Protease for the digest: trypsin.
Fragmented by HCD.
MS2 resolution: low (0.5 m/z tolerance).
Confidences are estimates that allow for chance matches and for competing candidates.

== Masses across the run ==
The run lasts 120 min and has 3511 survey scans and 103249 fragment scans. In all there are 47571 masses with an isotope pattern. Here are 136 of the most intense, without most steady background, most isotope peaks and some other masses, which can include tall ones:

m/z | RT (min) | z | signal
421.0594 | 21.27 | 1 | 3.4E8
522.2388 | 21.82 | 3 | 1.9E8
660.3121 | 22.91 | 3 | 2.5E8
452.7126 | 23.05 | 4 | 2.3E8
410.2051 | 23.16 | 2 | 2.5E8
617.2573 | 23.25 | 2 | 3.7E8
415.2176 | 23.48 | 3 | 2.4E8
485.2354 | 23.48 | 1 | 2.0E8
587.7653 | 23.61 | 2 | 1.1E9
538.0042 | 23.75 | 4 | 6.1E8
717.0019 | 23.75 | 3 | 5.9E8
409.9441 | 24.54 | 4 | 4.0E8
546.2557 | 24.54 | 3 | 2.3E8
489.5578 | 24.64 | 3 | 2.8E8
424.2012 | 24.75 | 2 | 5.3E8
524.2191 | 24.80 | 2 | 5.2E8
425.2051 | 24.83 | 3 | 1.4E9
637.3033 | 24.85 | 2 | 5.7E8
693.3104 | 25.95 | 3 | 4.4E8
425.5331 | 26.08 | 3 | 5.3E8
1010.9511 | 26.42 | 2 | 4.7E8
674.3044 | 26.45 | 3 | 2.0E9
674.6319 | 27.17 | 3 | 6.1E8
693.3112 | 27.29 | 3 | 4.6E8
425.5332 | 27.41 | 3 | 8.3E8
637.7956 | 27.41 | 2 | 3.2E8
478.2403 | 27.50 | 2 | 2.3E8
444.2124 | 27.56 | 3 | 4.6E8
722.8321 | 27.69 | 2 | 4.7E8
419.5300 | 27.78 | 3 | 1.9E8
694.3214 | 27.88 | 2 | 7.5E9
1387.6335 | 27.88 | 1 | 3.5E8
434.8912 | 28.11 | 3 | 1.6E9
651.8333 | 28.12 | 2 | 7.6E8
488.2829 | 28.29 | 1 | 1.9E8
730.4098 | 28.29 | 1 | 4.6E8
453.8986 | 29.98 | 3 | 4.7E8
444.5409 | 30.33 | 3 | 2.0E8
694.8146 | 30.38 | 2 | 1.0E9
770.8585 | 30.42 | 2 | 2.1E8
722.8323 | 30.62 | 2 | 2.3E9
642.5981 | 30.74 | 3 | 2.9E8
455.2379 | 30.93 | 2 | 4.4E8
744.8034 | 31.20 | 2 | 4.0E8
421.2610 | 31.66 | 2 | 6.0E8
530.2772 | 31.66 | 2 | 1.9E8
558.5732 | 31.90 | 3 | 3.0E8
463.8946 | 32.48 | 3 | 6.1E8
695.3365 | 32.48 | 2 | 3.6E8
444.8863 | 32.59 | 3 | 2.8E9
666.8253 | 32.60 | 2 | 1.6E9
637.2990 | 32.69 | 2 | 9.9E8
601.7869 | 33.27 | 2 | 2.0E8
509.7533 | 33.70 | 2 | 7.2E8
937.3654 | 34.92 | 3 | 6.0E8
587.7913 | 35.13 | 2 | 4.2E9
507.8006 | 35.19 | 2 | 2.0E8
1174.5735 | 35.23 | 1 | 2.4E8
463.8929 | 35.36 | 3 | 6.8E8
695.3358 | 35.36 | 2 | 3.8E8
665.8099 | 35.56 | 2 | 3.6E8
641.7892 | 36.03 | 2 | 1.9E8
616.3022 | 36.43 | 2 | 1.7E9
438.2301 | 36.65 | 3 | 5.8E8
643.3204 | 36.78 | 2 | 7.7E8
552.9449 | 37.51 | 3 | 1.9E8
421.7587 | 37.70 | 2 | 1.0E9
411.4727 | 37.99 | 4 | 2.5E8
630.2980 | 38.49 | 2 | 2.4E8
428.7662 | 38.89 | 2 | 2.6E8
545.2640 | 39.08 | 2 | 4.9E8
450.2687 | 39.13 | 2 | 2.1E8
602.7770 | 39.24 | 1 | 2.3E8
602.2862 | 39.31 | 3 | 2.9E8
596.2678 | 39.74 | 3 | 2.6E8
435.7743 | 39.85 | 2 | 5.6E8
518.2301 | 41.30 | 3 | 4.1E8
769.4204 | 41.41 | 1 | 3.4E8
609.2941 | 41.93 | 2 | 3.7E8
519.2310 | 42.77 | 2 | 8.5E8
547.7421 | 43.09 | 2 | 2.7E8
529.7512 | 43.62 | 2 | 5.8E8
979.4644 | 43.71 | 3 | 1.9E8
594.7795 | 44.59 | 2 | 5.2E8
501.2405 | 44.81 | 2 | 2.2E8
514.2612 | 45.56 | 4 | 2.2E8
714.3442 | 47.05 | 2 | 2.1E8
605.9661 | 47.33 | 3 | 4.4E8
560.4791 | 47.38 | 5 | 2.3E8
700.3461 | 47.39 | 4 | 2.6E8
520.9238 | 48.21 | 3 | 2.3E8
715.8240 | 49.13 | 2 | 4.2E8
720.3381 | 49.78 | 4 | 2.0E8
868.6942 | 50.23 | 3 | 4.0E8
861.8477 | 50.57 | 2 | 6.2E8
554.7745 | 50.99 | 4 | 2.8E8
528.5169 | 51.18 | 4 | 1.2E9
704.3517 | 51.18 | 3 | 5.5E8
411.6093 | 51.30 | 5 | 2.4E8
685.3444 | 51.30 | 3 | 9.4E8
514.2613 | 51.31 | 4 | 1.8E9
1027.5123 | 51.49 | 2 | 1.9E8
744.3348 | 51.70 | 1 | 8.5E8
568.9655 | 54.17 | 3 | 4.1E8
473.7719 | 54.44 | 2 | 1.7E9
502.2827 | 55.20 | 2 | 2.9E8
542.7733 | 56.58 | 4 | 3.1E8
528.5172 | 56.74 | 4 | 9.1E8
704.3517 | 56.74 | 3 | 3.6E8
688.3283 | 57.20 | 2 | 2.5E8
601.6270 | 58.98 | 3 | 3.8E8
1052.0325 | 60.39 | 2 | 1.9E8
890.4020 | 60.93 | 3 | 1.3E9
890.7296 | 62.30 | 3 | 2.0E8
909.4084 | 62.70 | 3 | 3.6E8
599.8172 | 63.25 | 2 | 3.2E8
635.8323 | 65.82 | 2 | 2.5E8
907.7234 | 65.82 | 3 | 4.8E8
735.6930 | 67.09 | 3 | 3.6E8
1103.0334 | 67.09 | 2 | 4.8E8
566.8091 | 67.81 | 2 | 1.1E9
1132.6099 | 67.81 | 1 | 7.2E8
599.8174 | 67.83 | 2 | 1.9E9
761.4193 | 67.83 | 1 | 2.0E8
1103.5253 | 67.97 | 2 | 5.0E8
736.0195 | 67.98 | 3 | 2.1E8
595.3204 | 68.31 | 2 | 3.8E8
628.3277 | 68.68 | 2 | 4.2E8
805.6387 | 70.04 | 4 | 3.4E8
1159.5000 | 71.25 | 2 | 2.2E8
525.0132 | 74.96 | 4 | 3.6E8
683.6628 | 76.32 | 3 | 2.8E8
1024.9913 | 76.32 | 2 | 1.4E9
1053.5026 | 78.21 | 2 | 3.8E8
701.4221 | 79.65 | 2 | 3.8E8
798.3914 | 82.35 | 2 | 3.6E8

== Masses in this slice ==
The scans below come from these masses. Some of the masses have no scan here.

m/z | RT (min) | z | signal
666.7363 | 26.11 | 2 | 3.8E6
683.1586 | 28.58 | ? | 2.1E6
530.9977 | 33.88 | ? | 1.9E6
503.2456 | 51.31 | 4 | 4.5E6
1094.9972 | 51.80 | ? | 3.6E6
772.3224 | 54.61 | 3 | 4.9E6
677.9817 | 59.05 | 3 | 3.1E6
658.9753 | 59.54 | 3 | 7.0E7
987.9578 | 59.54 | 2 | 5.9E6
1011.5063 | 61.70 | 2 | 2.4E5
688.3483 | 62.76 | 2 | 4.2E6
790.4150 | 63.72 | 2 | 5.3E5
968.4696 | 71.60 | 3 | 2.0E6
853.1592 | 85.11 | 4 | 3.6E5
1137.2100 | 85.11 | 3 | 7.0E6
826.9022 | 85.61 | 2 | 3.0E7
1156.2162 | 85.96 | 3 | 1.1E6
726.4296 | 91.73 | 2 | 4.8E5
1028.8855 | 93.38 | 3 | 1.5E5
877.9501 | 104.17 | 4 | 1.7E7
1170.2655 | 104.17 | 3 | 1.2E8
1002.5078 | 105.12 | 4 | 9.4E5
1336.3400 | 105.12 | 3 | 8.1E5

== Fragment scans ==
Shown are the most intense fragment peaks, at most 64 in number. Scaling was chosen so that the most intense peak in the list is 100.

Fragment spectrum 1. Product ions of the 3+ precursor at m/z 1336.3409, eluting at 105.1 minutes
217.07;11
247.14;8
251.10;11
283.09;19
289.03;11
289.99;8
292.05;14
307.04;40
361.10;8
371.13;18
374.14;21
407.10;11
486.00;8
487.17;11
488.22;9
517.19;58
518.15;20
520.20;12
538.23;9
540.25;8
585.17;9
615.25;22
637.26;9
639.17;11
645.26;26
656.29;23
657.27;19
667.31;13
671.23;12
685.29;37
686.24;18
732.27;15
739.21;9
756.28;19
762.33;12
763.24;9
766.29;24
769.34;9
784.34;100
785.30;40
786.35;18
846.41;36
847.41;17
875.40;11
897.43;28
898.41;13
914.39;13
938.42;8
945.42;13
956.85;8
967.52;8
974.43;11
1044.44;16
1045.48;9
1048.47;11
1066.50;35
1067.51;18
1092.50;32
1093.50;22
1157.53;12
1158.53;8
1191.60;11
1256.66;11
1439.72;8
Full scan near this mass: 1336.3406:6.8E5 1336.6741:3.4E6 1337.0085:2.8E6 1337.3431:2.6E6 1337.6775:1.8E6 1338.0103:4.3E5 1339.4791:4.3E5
ID: LHTDAFVPGQPFELQFLVLENEYQVFVNSKPIC(cam)Q [very strong, 98%]
Fragment annotation: 784.34 b7, 517.19 y4, 785.30 b7 13C, 307.04 y2, 685.29 b6, 846.41 y7, 1066.50 b10, 1092.50 y9, 645.26 y5, 766.29 b7-H2O, 656.29 b12²⁺, 1093.50 y9 13C, 518.15 y4 13C, 686.24 b6 13C, 1067.51 b10 13C, 847.41 y7 13C, 732.27 y6, 667.31 b6-H2O, 914.39 b16²⁺, 945.42 y8, 520.20 b5-H2O, 1191.60 y10, 289.03 y2-H2O, 1048.47 b10-H2O, 251.10 b2, 538.23 b5, 1439.72 b13, 938.42 b9

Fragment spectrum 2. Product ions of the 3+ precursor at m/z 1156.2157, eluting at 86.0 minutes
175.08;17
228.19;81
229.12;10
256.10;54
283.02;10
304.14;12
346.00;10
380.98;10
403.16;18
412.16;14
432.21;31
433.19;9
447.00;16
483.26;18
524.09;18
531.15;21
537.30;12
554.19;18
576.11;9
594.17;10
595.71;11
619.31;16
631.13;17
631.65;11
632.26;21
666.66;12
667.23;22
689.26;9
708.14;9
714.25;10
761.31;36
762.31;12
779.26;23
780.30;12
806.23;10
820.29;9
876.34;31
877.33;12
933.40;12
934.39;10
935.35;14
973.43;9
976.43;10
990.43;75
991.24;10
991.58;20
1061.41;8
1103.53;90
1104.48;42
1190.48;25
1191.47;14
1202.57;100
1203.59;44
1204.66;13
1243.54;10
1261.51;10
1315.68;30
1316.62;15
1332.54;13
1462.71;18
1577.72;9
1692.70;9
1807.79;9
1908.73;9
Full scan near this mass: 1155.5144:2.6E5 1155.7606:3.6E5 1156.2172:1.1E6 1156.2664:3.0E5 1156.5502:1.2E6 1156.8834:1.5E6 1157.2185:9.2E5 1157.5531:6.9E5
ID: (cam)-VVFTDC(cam)PGQEAALLTDDDFIVLNDETVQER [weak, 60%]
Fragment annotation: 1202.57 y10, 1103.53 y9, 228.19 a2, 990.43 y8, 256.10 b2, 1104.48 y9 13C, 761.31 y6, 432.21 y3, 876.34 y7 or b7, 1315.68 y11, 1190.48 b10, 779.26 b6, 531.15 y4, 632.26 y5, 403.16 b3, 1462.71 y12, 175.08 y1, 619.31 b5, 1316.62 y11 13C, 1191.47 b10 13C, 1332.54 b12, 933.40 b8, 780.30 b6 13C, 304.14 y2, 762.31 y6 13C, 595.71 b10²⁺, 1243.54 b11-H2O, 991.24 y8 13C, 1261.51 b11, 1692.70 y14, 433.19 y3 13C, 973.43 y8-NH3, 1577.72 y13, 1908.73 y16, 1807.79 y15, 1061.41 b9

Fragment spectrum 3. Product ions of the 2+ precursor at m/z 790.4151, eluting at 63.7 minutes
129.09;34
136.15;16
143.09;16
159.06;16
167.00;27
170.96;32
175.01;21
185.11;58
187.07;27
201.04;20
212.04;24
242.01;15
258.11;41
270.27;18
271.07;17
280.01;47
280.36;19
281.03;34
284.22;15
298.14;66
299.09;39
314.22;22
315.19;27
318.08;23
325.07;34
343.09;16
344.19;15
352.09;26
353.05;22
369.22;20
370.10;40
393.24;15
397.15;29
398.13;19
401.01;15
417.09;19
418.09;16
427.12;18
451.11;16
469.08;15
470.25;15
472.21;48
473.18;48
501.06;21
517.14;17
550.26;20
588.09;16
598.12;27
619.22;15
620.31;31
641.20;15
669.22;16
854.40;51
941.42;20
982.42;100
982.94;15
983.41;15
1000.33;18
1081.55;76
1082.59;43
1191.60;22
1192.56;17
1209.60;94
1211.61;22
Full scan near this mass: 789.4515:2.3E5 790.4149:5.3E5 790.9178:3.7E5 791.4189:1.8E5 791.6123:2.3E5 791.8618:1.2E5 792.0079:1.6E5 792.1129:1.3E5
ID: EGAIQVQGQSLFFR [very strong, 99%]
Fragment annotation: 982.42 y8, 1209.60 y10, 1081.55 y9, 854.40 y7, 1082.59 y9 13C, 258.11 b3, 187.07 b2, 1191.60 y10-H2O, 175.01 y1, 343.09 a4, 669.22 y5, 159.06 a2, 469.08 y3

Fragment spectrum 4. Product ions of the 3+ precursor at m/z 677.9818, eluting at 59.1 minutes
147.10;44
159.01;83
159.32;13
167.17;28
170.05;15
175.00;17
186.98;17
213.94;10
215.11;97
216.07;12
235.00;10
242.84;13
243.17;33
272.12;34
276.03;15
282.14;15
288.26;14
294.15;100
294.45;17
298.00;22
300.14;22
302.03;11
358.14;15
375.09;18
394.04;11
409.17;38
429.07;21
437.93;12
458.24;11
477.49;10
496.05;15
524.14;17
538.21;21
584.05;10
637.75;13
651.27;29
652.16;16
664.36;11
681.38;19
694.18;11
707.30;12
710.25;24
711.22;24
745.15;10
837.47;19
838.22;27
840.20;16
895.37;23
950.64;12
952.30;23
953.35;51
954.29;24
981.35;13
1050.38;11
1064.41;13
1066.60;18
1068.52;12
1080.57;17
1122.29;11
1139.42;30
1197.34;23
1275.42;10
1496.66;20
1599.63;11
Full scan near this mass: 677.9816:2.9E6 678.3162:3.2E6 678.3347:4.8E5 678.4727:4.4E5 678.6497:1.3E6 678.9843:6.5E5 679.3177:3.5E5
ID: IEWLESH(cam)QDADIEDFK [moderate, 75%]
Fragment annotation: 294.15 y2, 215.11 a2, 159.01 immonium W, 147.10 y1, 409.17 y3, 272.12 b4²⁺, 243.17 b2, 651.27 y5, 952.30 y8 or b7, 895.37 y14²⁺, 429.07 b3, 538.21 y4, 681.38 y11²⁺, 837.47 y7, 1080.57 b8 or y9, 652.16 y5 13C, 637.75 y10²⁺

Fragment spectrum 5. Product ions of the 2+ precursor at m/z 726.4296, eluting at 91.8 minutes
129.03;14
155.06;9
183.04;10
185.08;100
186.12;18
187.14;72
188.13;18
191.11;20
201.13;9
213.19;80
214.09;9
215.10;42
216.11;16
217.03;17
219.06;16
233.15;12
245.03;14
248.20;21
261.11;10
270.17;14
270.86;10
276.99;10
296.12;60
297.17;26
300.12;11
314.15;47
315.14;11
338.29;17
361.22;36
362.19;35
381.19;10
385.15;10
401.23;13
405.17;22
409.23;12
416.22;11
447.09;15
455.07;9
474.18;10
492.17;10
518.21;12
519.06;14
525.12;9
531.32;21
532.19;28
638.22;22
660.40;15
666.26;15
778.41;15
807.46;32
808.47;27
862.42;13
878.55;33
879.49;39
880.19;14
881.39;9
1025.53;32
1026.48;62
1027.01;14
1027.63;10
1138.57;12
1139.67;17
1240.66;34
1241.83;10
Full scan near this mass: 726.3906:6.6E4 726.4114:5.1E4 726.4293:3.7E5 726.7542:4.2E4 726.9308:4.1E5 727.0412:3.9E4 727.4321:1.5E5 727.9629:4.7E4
ID: IVTIFAFEGILTK [very strong, 99%]
Fragment annotation: 185.08 a2, 213.19 b2, 296.12 b3-H2O, 314.15 b3, 361.22 y3, 878.55 y8, 807.46 y7, 1025.53 y9, 248.20 y2, 531.32 y5, 660.40 y6, 129.03 y1-H2O, 1138.57 y10, 409.23 b4-H2O, 474.18 y4

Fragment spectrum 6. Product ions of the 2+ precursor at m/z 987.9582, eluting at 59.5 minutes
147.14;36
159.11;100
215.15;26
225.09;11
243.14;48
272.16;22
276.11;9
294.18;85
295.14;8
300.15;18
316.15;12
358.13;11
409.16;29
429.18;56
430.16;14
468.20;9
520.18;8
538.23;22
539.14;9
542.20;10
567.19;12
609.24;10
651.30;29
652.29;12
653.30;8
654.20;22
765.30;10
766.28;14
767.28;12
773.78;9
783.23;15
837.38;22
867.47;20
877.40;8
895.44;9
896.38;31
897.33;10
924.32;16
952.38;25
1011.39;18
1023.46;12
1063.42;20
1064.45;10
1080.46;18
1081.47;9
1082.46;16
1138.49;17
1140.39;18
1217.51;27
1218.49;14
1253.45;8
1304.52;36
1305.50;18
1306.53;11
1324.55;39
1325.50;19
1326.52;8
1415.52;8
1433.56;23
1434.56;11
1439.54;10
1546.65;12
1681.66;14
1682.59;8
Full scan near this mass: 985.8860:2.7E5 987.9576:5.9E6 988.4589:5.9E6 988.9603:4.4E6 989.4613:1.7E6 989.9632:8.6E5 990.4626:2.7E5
ID: IEWLESHQDADIEDFK [very strong, 99%]
Fragment annotation: 159.11 immonium W, 294.18 y2, 429.18 b3, 243.14 b2, 1324.55 b11, 147.14 y1, 1304.52 y11, 409.16 y3, 651.30 y5, 1217.51 y10, 215.15 a2, 952.38 y8, 1433.56 y12, 538.23 y4, 837.38 y7, 1063.42 y9-NH3, 1325.50 b11 13C, 1305.50 y11 13C, 1080.46 y9, 1138.49 b9, 1681.66 b14, 766.28 y6, 1218.49 y10 13C, 430.16 b3 13C, 652.29 y5 13C, 1023.46 b8, 1546.65 y13, 1434.56 y12 13C, 225.09 b2-H2O, 609.24 y10²⁺, 1064.45 y9-NH3 13C, 542.20 b4, 1081.47 y9 13C, 276.11 y2-H2O, 773.78 y13²⁺, 539.14 y4 13C, 895.44 b7, 1682.59 b14 13C, 520.18 y4-H2O, 877.40 b7-H2O

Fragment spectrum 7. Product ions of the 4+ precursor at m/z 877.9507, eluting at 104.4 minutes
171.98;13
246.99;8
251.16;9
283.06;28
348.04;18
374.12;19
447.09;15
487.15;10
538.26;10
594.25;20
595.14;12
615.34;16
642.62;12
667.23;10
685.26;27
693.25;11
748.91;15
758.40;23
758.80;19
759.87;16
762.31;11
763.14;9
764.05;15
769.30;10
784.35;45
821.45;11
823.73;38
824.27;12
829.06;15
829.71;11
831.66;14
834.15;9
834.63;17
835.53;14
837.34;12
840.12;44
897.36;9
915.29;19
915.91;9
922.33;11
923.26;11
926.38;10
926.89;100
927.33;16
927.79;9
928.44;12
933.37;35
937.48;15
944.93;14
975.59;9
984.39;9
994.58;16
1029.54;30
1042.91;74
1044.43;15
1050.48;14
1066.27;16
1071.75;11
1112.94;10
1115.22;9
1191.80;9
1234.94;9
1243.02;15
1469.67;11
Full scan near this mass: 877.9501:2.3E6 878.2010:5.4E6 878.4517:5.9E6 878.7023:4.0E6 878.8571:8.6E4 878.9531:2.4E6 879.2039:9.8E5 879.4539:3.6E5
Against scan 1, the neutral mass is about 498.23 Da lighter. Shared peaks include scan 1's b2, b5, b6 and b7. Moved by the same mass: scan 1's y7 to 348.04 (y3 here), y8 to 447.09 (y4 here), y9 to 594.25 (y5 here), y10 to 693.25 (y6 here).
ID: LHTDAFVPGQPFELQFLVLENEYQVFVNSK [strong, 90%]
Fragment annotation: 784.35 b7, 685.26 b6, 594.25 y5, 348.04 y3, 447.09 y4, 693.25 y6, 1469.67 y12, 821.45 y7, 538.26 b5, 667.23 b6-H2O, 984.39 y8, 251.16 b2

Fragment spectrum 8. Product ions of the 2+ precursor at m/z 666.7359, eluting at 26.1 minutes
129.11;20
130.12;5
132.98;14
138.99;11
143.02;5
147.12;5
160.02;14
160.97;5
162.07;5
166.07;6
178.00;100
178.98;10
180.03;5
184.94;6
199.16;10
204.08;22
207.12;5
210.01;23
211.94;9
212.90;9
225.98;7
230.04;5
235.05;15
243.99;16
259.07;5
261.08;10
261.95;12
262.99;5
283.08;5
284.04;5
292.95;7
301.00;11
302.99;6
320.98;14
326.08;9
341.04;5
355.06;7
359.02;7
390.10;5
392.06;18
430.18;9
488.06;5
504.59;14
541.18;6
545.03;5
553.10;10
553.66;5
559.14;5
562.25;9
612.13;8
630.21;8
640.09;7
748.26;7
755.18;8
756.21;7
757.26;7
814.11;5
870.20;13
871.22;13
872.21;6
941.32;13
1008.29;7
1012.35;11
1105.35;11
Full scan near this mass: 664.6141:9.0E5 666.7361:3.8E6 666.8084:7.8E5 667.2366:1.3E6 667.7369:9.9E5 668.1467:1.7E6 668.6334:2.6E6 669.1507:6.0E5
ID: C(cam)C(cam)AADDKEGC(cam)F [very strong, 99%]
Fragment annotation: 392.06 b3, 320.98 b2, 132.98 a1, 870.20 y7, 941.32 y8, 1012.35 y9, 326.08 y2, 755.18 y6, 292.95 a2, 302.99 b2-H2O, 166.07 y1

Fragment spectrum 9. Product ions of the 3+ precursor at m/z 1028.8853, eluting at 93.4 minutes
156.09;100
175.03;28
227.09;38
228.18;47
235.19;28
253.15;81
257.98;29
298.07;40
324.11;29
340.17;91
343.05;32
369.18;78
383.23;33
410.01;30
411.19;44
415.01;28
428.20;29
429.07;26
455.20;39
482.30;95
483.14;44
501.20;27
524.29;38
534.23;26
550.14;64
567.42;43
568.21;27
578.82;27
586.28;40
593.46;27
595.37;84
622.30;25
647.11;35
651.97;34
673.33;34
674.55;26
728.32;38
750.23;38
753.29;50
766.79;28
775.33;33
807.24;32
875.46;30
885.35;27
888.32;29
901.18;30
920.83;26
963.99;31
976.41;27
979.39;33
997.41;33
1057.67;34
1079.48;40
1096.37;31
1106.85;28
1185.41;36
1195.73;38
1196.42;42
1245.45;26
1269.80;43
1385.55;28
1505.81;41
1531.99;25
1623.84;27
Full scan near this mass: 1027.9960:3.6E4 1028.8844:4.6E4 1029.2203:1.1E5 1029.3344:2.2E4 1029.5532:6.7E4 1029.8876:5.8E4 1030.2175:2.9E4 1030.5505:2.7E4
ID: LLILAAPPVGNIGDC(cam)SVVSTIQLADQVSPH [strong, 90%]
Fragment annotation: 156.09 y1, 340.17 y3, 595.37 b6, 253.15 y2, 753.29 y7, 567.42 y5 or a6, 227.09 b2, 524.29 b5, 976.41 y9-H2O, 1245.45 y24²⁺

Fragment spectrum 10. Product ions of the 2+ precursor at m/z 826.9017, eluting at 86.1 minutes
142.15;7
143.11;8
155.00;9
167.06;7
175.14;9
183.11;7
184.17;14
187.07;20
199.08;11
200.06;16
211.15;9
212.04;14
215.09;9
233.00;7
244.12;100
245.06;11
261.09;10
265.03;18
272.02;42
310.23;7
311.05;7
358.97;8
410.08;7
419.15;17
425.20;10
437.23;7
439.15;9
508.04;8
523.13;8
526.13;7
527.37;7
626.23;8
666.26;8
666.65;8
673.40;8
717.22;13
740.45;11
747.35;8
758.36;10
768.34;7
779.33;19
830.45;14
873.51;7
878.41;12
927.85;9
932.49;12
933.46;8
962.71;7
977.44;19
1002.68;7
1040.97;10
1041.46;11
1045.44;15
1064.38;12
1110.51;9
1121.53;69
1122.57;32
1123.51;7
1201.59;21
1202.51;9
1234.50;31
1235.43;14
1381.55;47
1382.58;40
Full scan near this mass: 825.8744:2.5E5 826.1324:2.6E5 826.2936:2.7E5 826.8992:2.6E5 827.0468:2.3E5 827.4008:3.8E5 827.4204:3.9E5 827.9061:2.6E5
ID: unknown

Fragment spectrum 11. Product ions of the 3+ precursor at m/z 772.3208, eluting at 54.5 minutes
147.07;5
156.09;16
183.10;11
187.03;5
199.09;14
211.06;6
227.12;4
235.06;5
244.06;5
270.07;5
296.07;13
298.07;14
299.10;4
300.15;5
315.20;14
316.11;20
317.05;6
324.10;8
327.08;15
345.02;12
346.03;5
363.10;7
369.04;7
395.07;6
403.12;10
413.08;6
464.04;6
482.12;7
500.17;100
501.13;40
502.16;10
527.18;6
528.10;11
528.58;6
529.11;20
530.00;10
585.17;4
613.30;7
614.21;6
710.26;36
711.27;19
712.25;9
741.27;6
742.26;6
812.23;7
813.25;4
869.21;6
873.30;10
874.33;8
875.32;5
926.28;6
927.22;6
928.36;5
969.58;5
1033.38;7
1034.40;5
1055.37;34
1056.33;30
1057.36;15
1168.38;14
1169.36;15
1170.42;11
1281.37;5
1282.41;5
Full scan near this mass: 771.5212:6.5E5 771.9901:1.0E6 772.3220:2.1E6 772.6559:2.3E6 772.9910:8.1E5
ID: AC(cam)HC(cam)PDAGGELIC(cam)YQLPGC(cam)H [very strong, 99%]
Fragment annotation: 1055.37 b10, 529.11 b4, 316.11 y2, 711.27 y6, 156.09 y1, 1168.38 b11, 298.07 y2-H2O, 528.10 b10²⁺, 712.25 y6 13C, 874.33 y7, 369.04 b3, 812.23 b7, 1033.38 y18-H2O²⁺, 741.27 b6, 926.28 b9, 869.21 b8, 1281.37 b12, 1282.41 b12 13C, 875.32 y7 13C, 187.03 y3²⁺, 813.25 b7 13C

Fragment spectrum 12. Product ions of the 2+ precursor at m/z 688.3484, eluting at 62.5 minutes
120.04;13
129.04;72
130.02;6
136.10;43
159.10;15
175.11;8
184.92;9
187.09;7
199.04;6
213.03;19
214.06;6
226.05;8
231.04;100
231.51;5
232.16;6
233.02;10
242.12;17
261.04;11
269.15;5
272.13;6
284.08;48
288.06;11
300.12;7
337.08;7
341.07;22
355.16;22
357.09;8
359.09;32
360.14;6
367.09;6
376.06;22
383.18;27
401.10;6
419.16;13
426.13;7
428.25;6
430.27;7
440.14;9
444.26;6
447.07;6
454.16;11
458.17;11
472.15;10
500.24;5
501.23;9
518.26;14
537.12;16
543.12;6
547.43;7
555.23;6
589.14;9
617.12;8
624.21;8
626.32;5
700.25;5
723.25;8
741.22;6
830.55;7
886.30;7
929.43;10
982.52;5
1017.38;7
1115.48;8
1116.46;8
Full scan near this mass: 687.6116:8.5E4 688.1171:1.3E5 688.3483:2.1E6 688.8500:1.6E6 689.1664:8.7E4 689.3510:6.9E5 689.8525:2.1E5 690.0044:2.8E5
ID: YPDAVATWLKPD [very strong, 99%]
Fragment annotation: 231.04 y2, 359.09 y3, 376.06 b3, 341.07 y3-H2O, 213.03 y2-H2O, 159.10 immonium W, 518.26 a5, 419.16 a4, 454.16 y4-H2O, 261.04 b2, 929.43 y8, 233.02 a2, 472.15 y4, 501.23 y9²⁺, 617.12 b6, 1115.48 y10, 1017.38 b9, 886.30 b8-H2O, 360.14 y3 13C, 447.07 b4, 982.52 y9-H2O, 700.25 b7-H2O

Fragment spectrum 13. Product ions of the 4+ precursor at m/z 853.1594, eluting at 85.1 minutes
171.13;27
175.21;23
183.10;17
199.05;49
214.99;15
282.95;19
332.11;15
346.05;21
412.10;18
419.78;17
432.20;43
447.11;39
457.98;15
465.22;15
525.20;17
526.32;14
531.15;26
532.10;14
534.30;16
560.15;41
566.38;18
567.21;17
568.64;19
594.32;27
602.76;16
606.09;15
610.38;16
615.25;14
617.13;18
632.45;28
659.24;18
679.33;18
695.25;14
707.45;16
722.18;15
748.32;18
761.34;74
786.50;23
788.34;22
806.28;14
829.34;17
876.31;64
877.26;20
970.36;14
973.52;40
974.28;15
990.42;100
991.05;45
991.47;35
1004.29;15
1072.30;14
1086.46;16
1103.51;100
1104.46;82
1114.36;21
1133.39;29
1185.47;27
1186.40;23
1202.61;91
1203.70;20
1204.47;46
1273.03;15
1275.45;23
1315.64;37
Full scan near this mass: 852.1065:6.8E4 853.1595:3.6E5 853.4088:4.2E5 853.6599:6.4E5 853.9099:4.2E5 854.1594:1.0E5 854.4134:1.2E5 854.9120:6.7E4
ID: VVFTDC(cam)PGQEAALLTDDDFIVLNDETVQER [very strong, 99%]
Fragment annotation: 1103.51 y9, 990.42 y8, 1202.61 y10, 761.34 y6, 876.31 y7 or b8, 199.05 b2, 1204.47 b11, 432.20 y3, 447.11 b4, 1315.64 y11, 1133.39 b10, 171.13 a2, 531.15 y4, 1275.45 b12, 175.21 y1, 346.05 b3, 1086.46 y9-NH3, 1004.29 b9, 722.18 b6, 615.25 y5-NH3

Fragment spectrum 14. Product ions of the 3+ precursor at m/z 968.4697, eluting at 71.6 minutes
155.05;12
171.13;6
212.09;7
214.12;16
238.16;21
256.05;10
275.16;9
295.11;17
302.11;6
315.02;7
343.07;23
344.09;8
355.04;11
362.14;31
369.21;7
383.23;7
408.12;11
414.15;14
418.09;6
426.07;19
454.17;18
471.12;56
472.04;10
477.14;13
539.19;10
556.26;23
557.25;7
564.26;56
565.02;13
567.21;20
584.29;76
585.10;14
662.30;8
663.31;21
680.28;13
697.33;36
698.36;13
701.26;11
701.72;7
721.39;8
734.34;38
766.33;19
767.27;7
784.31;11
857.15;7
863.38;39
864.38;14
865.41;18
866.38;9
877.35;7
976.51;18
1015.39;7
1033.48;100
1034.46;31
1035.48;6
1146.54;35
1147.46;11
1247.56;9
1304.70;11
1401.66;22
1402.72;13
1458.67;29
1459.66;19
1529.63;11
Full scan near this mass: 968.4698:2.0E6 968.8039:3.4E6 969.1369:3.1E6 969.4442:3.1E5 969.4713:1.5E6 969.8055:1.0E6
ID: (cam)-VGEAGLLSVDC(cam)SEAGPGTLGLEAVSDSGAK [moderate, 70%]
Fragment annotation: 1033.48 y11, 584.29 b6, 471.12 b5, 564.26 y6, 863.38 y9, 734.34 y8, 697.33 b7, 1146.54 y12, 1034.46 y11 13C, 362.14 y4, 1458.67 y16, 556.26 a6, 343.07 b3, 1401.66 y15, 663.31 y7, 766.33 b8-H2O, 1459.66 y16 13C, 976.51 y10, 454.17 b5-NH3, 865.41 b9-H2O, 214.12 b2, 414.15 b4, 585.10 b6 13C, 864.38 y9 13C, 698.36 b7 13C, 1402.72 y15 13C, 477.14 y5, 1147.46 y12 13C, 1304.70 y14, 701.26 y15²⁺, 784.31 b8, 1529.63 y17, 472.04 b5 13C, 275.16 y3, 866.38 b9-H2O 13C, 1247.56 y13, 767.27 b8-H2O 13C, 315.02 a3, 1015.39 y11-H2O

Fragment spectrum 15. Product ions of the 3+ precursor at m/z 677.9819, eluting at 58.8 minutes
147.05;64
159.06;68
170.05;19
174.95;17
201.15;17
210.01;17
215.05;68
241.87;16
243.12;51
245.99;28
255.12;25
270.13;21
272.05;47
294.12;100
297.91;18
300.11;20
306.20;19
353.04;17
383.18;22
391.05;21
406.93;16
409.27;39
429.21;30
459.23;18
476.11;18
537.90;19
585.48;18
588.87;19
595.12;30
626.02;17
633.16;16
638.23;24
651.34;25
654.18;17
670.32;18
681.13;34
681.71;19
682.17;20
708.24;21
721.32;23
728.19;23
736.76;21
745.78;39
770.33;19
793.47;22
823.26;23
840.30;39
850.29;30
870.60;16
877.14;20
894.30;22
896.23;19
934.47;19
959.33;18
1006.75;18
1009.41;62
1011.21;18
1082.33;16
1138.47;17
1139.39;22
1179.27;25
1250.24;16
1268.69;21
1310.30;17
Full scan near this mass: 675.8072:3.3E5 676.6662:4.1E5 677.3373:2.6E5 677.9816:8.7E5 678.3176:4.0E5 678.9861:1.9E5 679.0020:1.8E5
ID: IEWLESHQDADIE(cam)DFK [weak, 40%] / IEWLESHQDAD(cam)IEDFK [very weak, 35%]
Localization is not certain.
Fragment annotation for the leading candidate: 294.12 y2, 159.06 immonium W, 215.05 a2, 147.05 y1, 1009.41 y8, 243.12 b2, 409.27 y3, 745.78 y12²⁺, 681.13 y11²⁺, 429.21 b3, 595.12 y4, 638.23 y10²⁺, 823.26 y6, 894.30 y7, 793.47 y13-H2O²⁺, 708.24 y5, 934.47 b15-H2O²⁺, 1138.47 b9

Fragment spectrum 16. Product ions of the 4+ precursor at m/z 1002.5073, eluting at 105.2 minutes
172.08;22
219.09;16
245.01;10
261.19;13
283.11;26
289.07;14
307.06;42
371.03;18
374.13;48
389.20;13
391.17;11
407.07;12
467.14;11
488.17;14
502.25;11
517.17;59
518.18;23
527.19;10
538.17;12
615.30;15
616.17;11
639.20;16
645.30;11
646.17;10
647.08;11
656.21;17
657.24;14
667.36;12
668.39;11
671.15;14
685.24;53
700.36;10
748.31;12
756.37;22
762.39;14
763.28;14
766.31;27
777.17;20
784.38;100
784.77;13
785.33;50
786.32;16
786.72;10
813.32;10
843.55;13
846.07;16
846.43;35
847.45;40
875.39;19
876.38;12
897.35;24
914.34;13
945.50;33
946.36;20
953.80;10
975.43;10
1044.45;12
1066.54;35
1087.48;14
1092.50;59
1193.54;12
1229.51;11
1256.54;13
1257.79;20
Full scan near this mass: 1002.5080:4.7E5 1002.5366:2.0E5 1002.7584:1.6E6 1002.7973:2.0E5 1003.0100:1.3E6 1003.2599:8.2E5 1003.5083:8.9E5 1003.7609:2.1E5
The same neutral mass as scan 1, at another charge and at about the same time. Shared peaks include that scan's b10, b16²⁺, y2, y4, y5, y7, y8 and y9.
ID: LHTDAFVPGQPFELQFLVLENEYQVFVNSKPIC(cam)Q [strong, 90%]
Fragment annotation: 784.38 b7, 517.17 y4, 1092.50 y9, 685.24 b6, 307.06 y2, 846.43 y7, 1066.54 b10, 945.50 y8, 766.31 b7-H2O, 518.18 y4 13C, 756.37 a7, 946.36 y8 13C, 289.07 y2-H2O, 914.34 b16²⁺, 538.17 b5, 667.36 b6-H2O, 645.30 y5, 467.14 b4

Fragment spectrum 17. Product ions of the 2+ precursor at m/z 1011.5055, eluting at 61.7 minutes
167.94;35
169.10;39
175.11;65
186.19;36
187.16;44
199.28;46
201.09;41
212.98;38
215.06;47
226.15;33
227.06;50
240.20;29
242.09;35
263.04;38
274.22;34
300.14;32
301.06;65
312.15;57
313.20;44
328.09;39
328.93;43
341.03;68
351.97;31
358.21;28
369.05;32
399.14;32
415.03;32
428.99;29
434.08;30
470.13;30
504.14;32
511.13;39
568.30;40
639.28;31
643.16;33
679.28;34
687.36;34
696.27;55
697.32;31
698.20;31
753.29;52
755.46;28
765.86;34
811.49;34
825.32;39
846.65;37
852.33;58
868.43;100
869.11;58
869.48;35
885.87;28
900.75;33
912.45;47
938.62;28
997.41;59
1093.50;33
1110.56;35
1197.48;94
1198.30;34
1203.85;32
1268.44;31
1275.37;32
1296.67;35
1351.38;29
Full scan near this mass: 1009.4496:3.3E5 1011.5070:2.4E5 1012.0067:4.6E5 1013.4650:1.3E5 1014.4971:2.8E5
ID: VDIEGPDVSLEGPEGNLKGP [strong, 90%]
Fragment annotation: 868.43 y9, 1197.48 y12, 301.06 y3, 997.41 y10, 215.06 b2, 912.45 b9, 187.16 a2, 825.32 b8, 328.09 b3, 1110.56 y11, 1296.67 y13, 1198.30 y12 13C, 811.49 y8, 300.14 a3

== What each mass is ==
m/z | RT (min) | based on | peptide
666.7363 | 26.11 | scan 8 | C(cam)C(cam)AADDKEGC(cam)F
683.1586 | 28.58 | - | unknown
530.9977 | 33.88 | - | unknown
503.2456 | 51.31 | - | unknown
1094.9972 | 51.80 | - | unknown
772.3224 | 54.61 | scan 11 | AC(cam)HC(cam)PDAGGELIC(cam)YQLPGC(cam)H
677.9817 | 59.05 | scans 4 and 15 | IEWLESH(cam)QDADIEDFK (uncertain)
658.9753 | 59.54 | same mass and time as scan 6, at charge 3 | IEWLESHQDADIEDFK
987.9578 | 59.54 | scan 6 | IEWLESHQDADIEDFK
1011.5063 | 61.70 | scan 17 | VDIEGPDVSLEGPEGNLKGP
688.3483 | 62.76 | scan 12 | YPDAVATWLKPD
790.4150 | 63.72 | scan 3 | EGAIQVQGQSLFFR
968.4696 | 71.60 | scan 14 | (cam)-VGEAGLLSVDC(cam)SEAGPGTLGLEAVSDSGAK (uncertain)
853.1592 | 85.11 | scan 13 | VVFTDC(cam)PGQEAALLTDDDFIVLNDETVQER
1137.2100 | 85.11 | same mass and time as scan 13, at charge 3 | VVFTDC(cam)PGQEAALLTDDDFIVLNDETVQER
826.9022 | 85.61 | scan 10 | unknown
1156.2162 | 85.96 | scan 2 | (cam)-VVFTDC(cam)PGQEAALLTDDDFIVLNDETVQER (uncertain)
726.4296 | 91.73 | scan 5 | IVTIFAFEGILTK
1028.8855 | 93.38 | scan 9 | LLILAAPPVGNIGDC(cam)SVVSTIQLADQVSPH
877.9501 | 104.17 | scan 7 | LHTDAFVPGQPFELQFLVLENEYQVFVNSK
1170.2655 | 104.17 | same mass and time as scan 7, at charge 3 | LHTDAFVPGQPFELQFLVLENEYQVFVNSK
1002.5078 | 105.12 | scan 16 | LHTDAFVPGQPFELQFLVLENEYQVFVNSKPIC(cam)Q
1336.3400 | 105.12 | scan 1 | LHTDAFVPGQPFELQFLVLENEYQVFVNSKPIC(cam)Q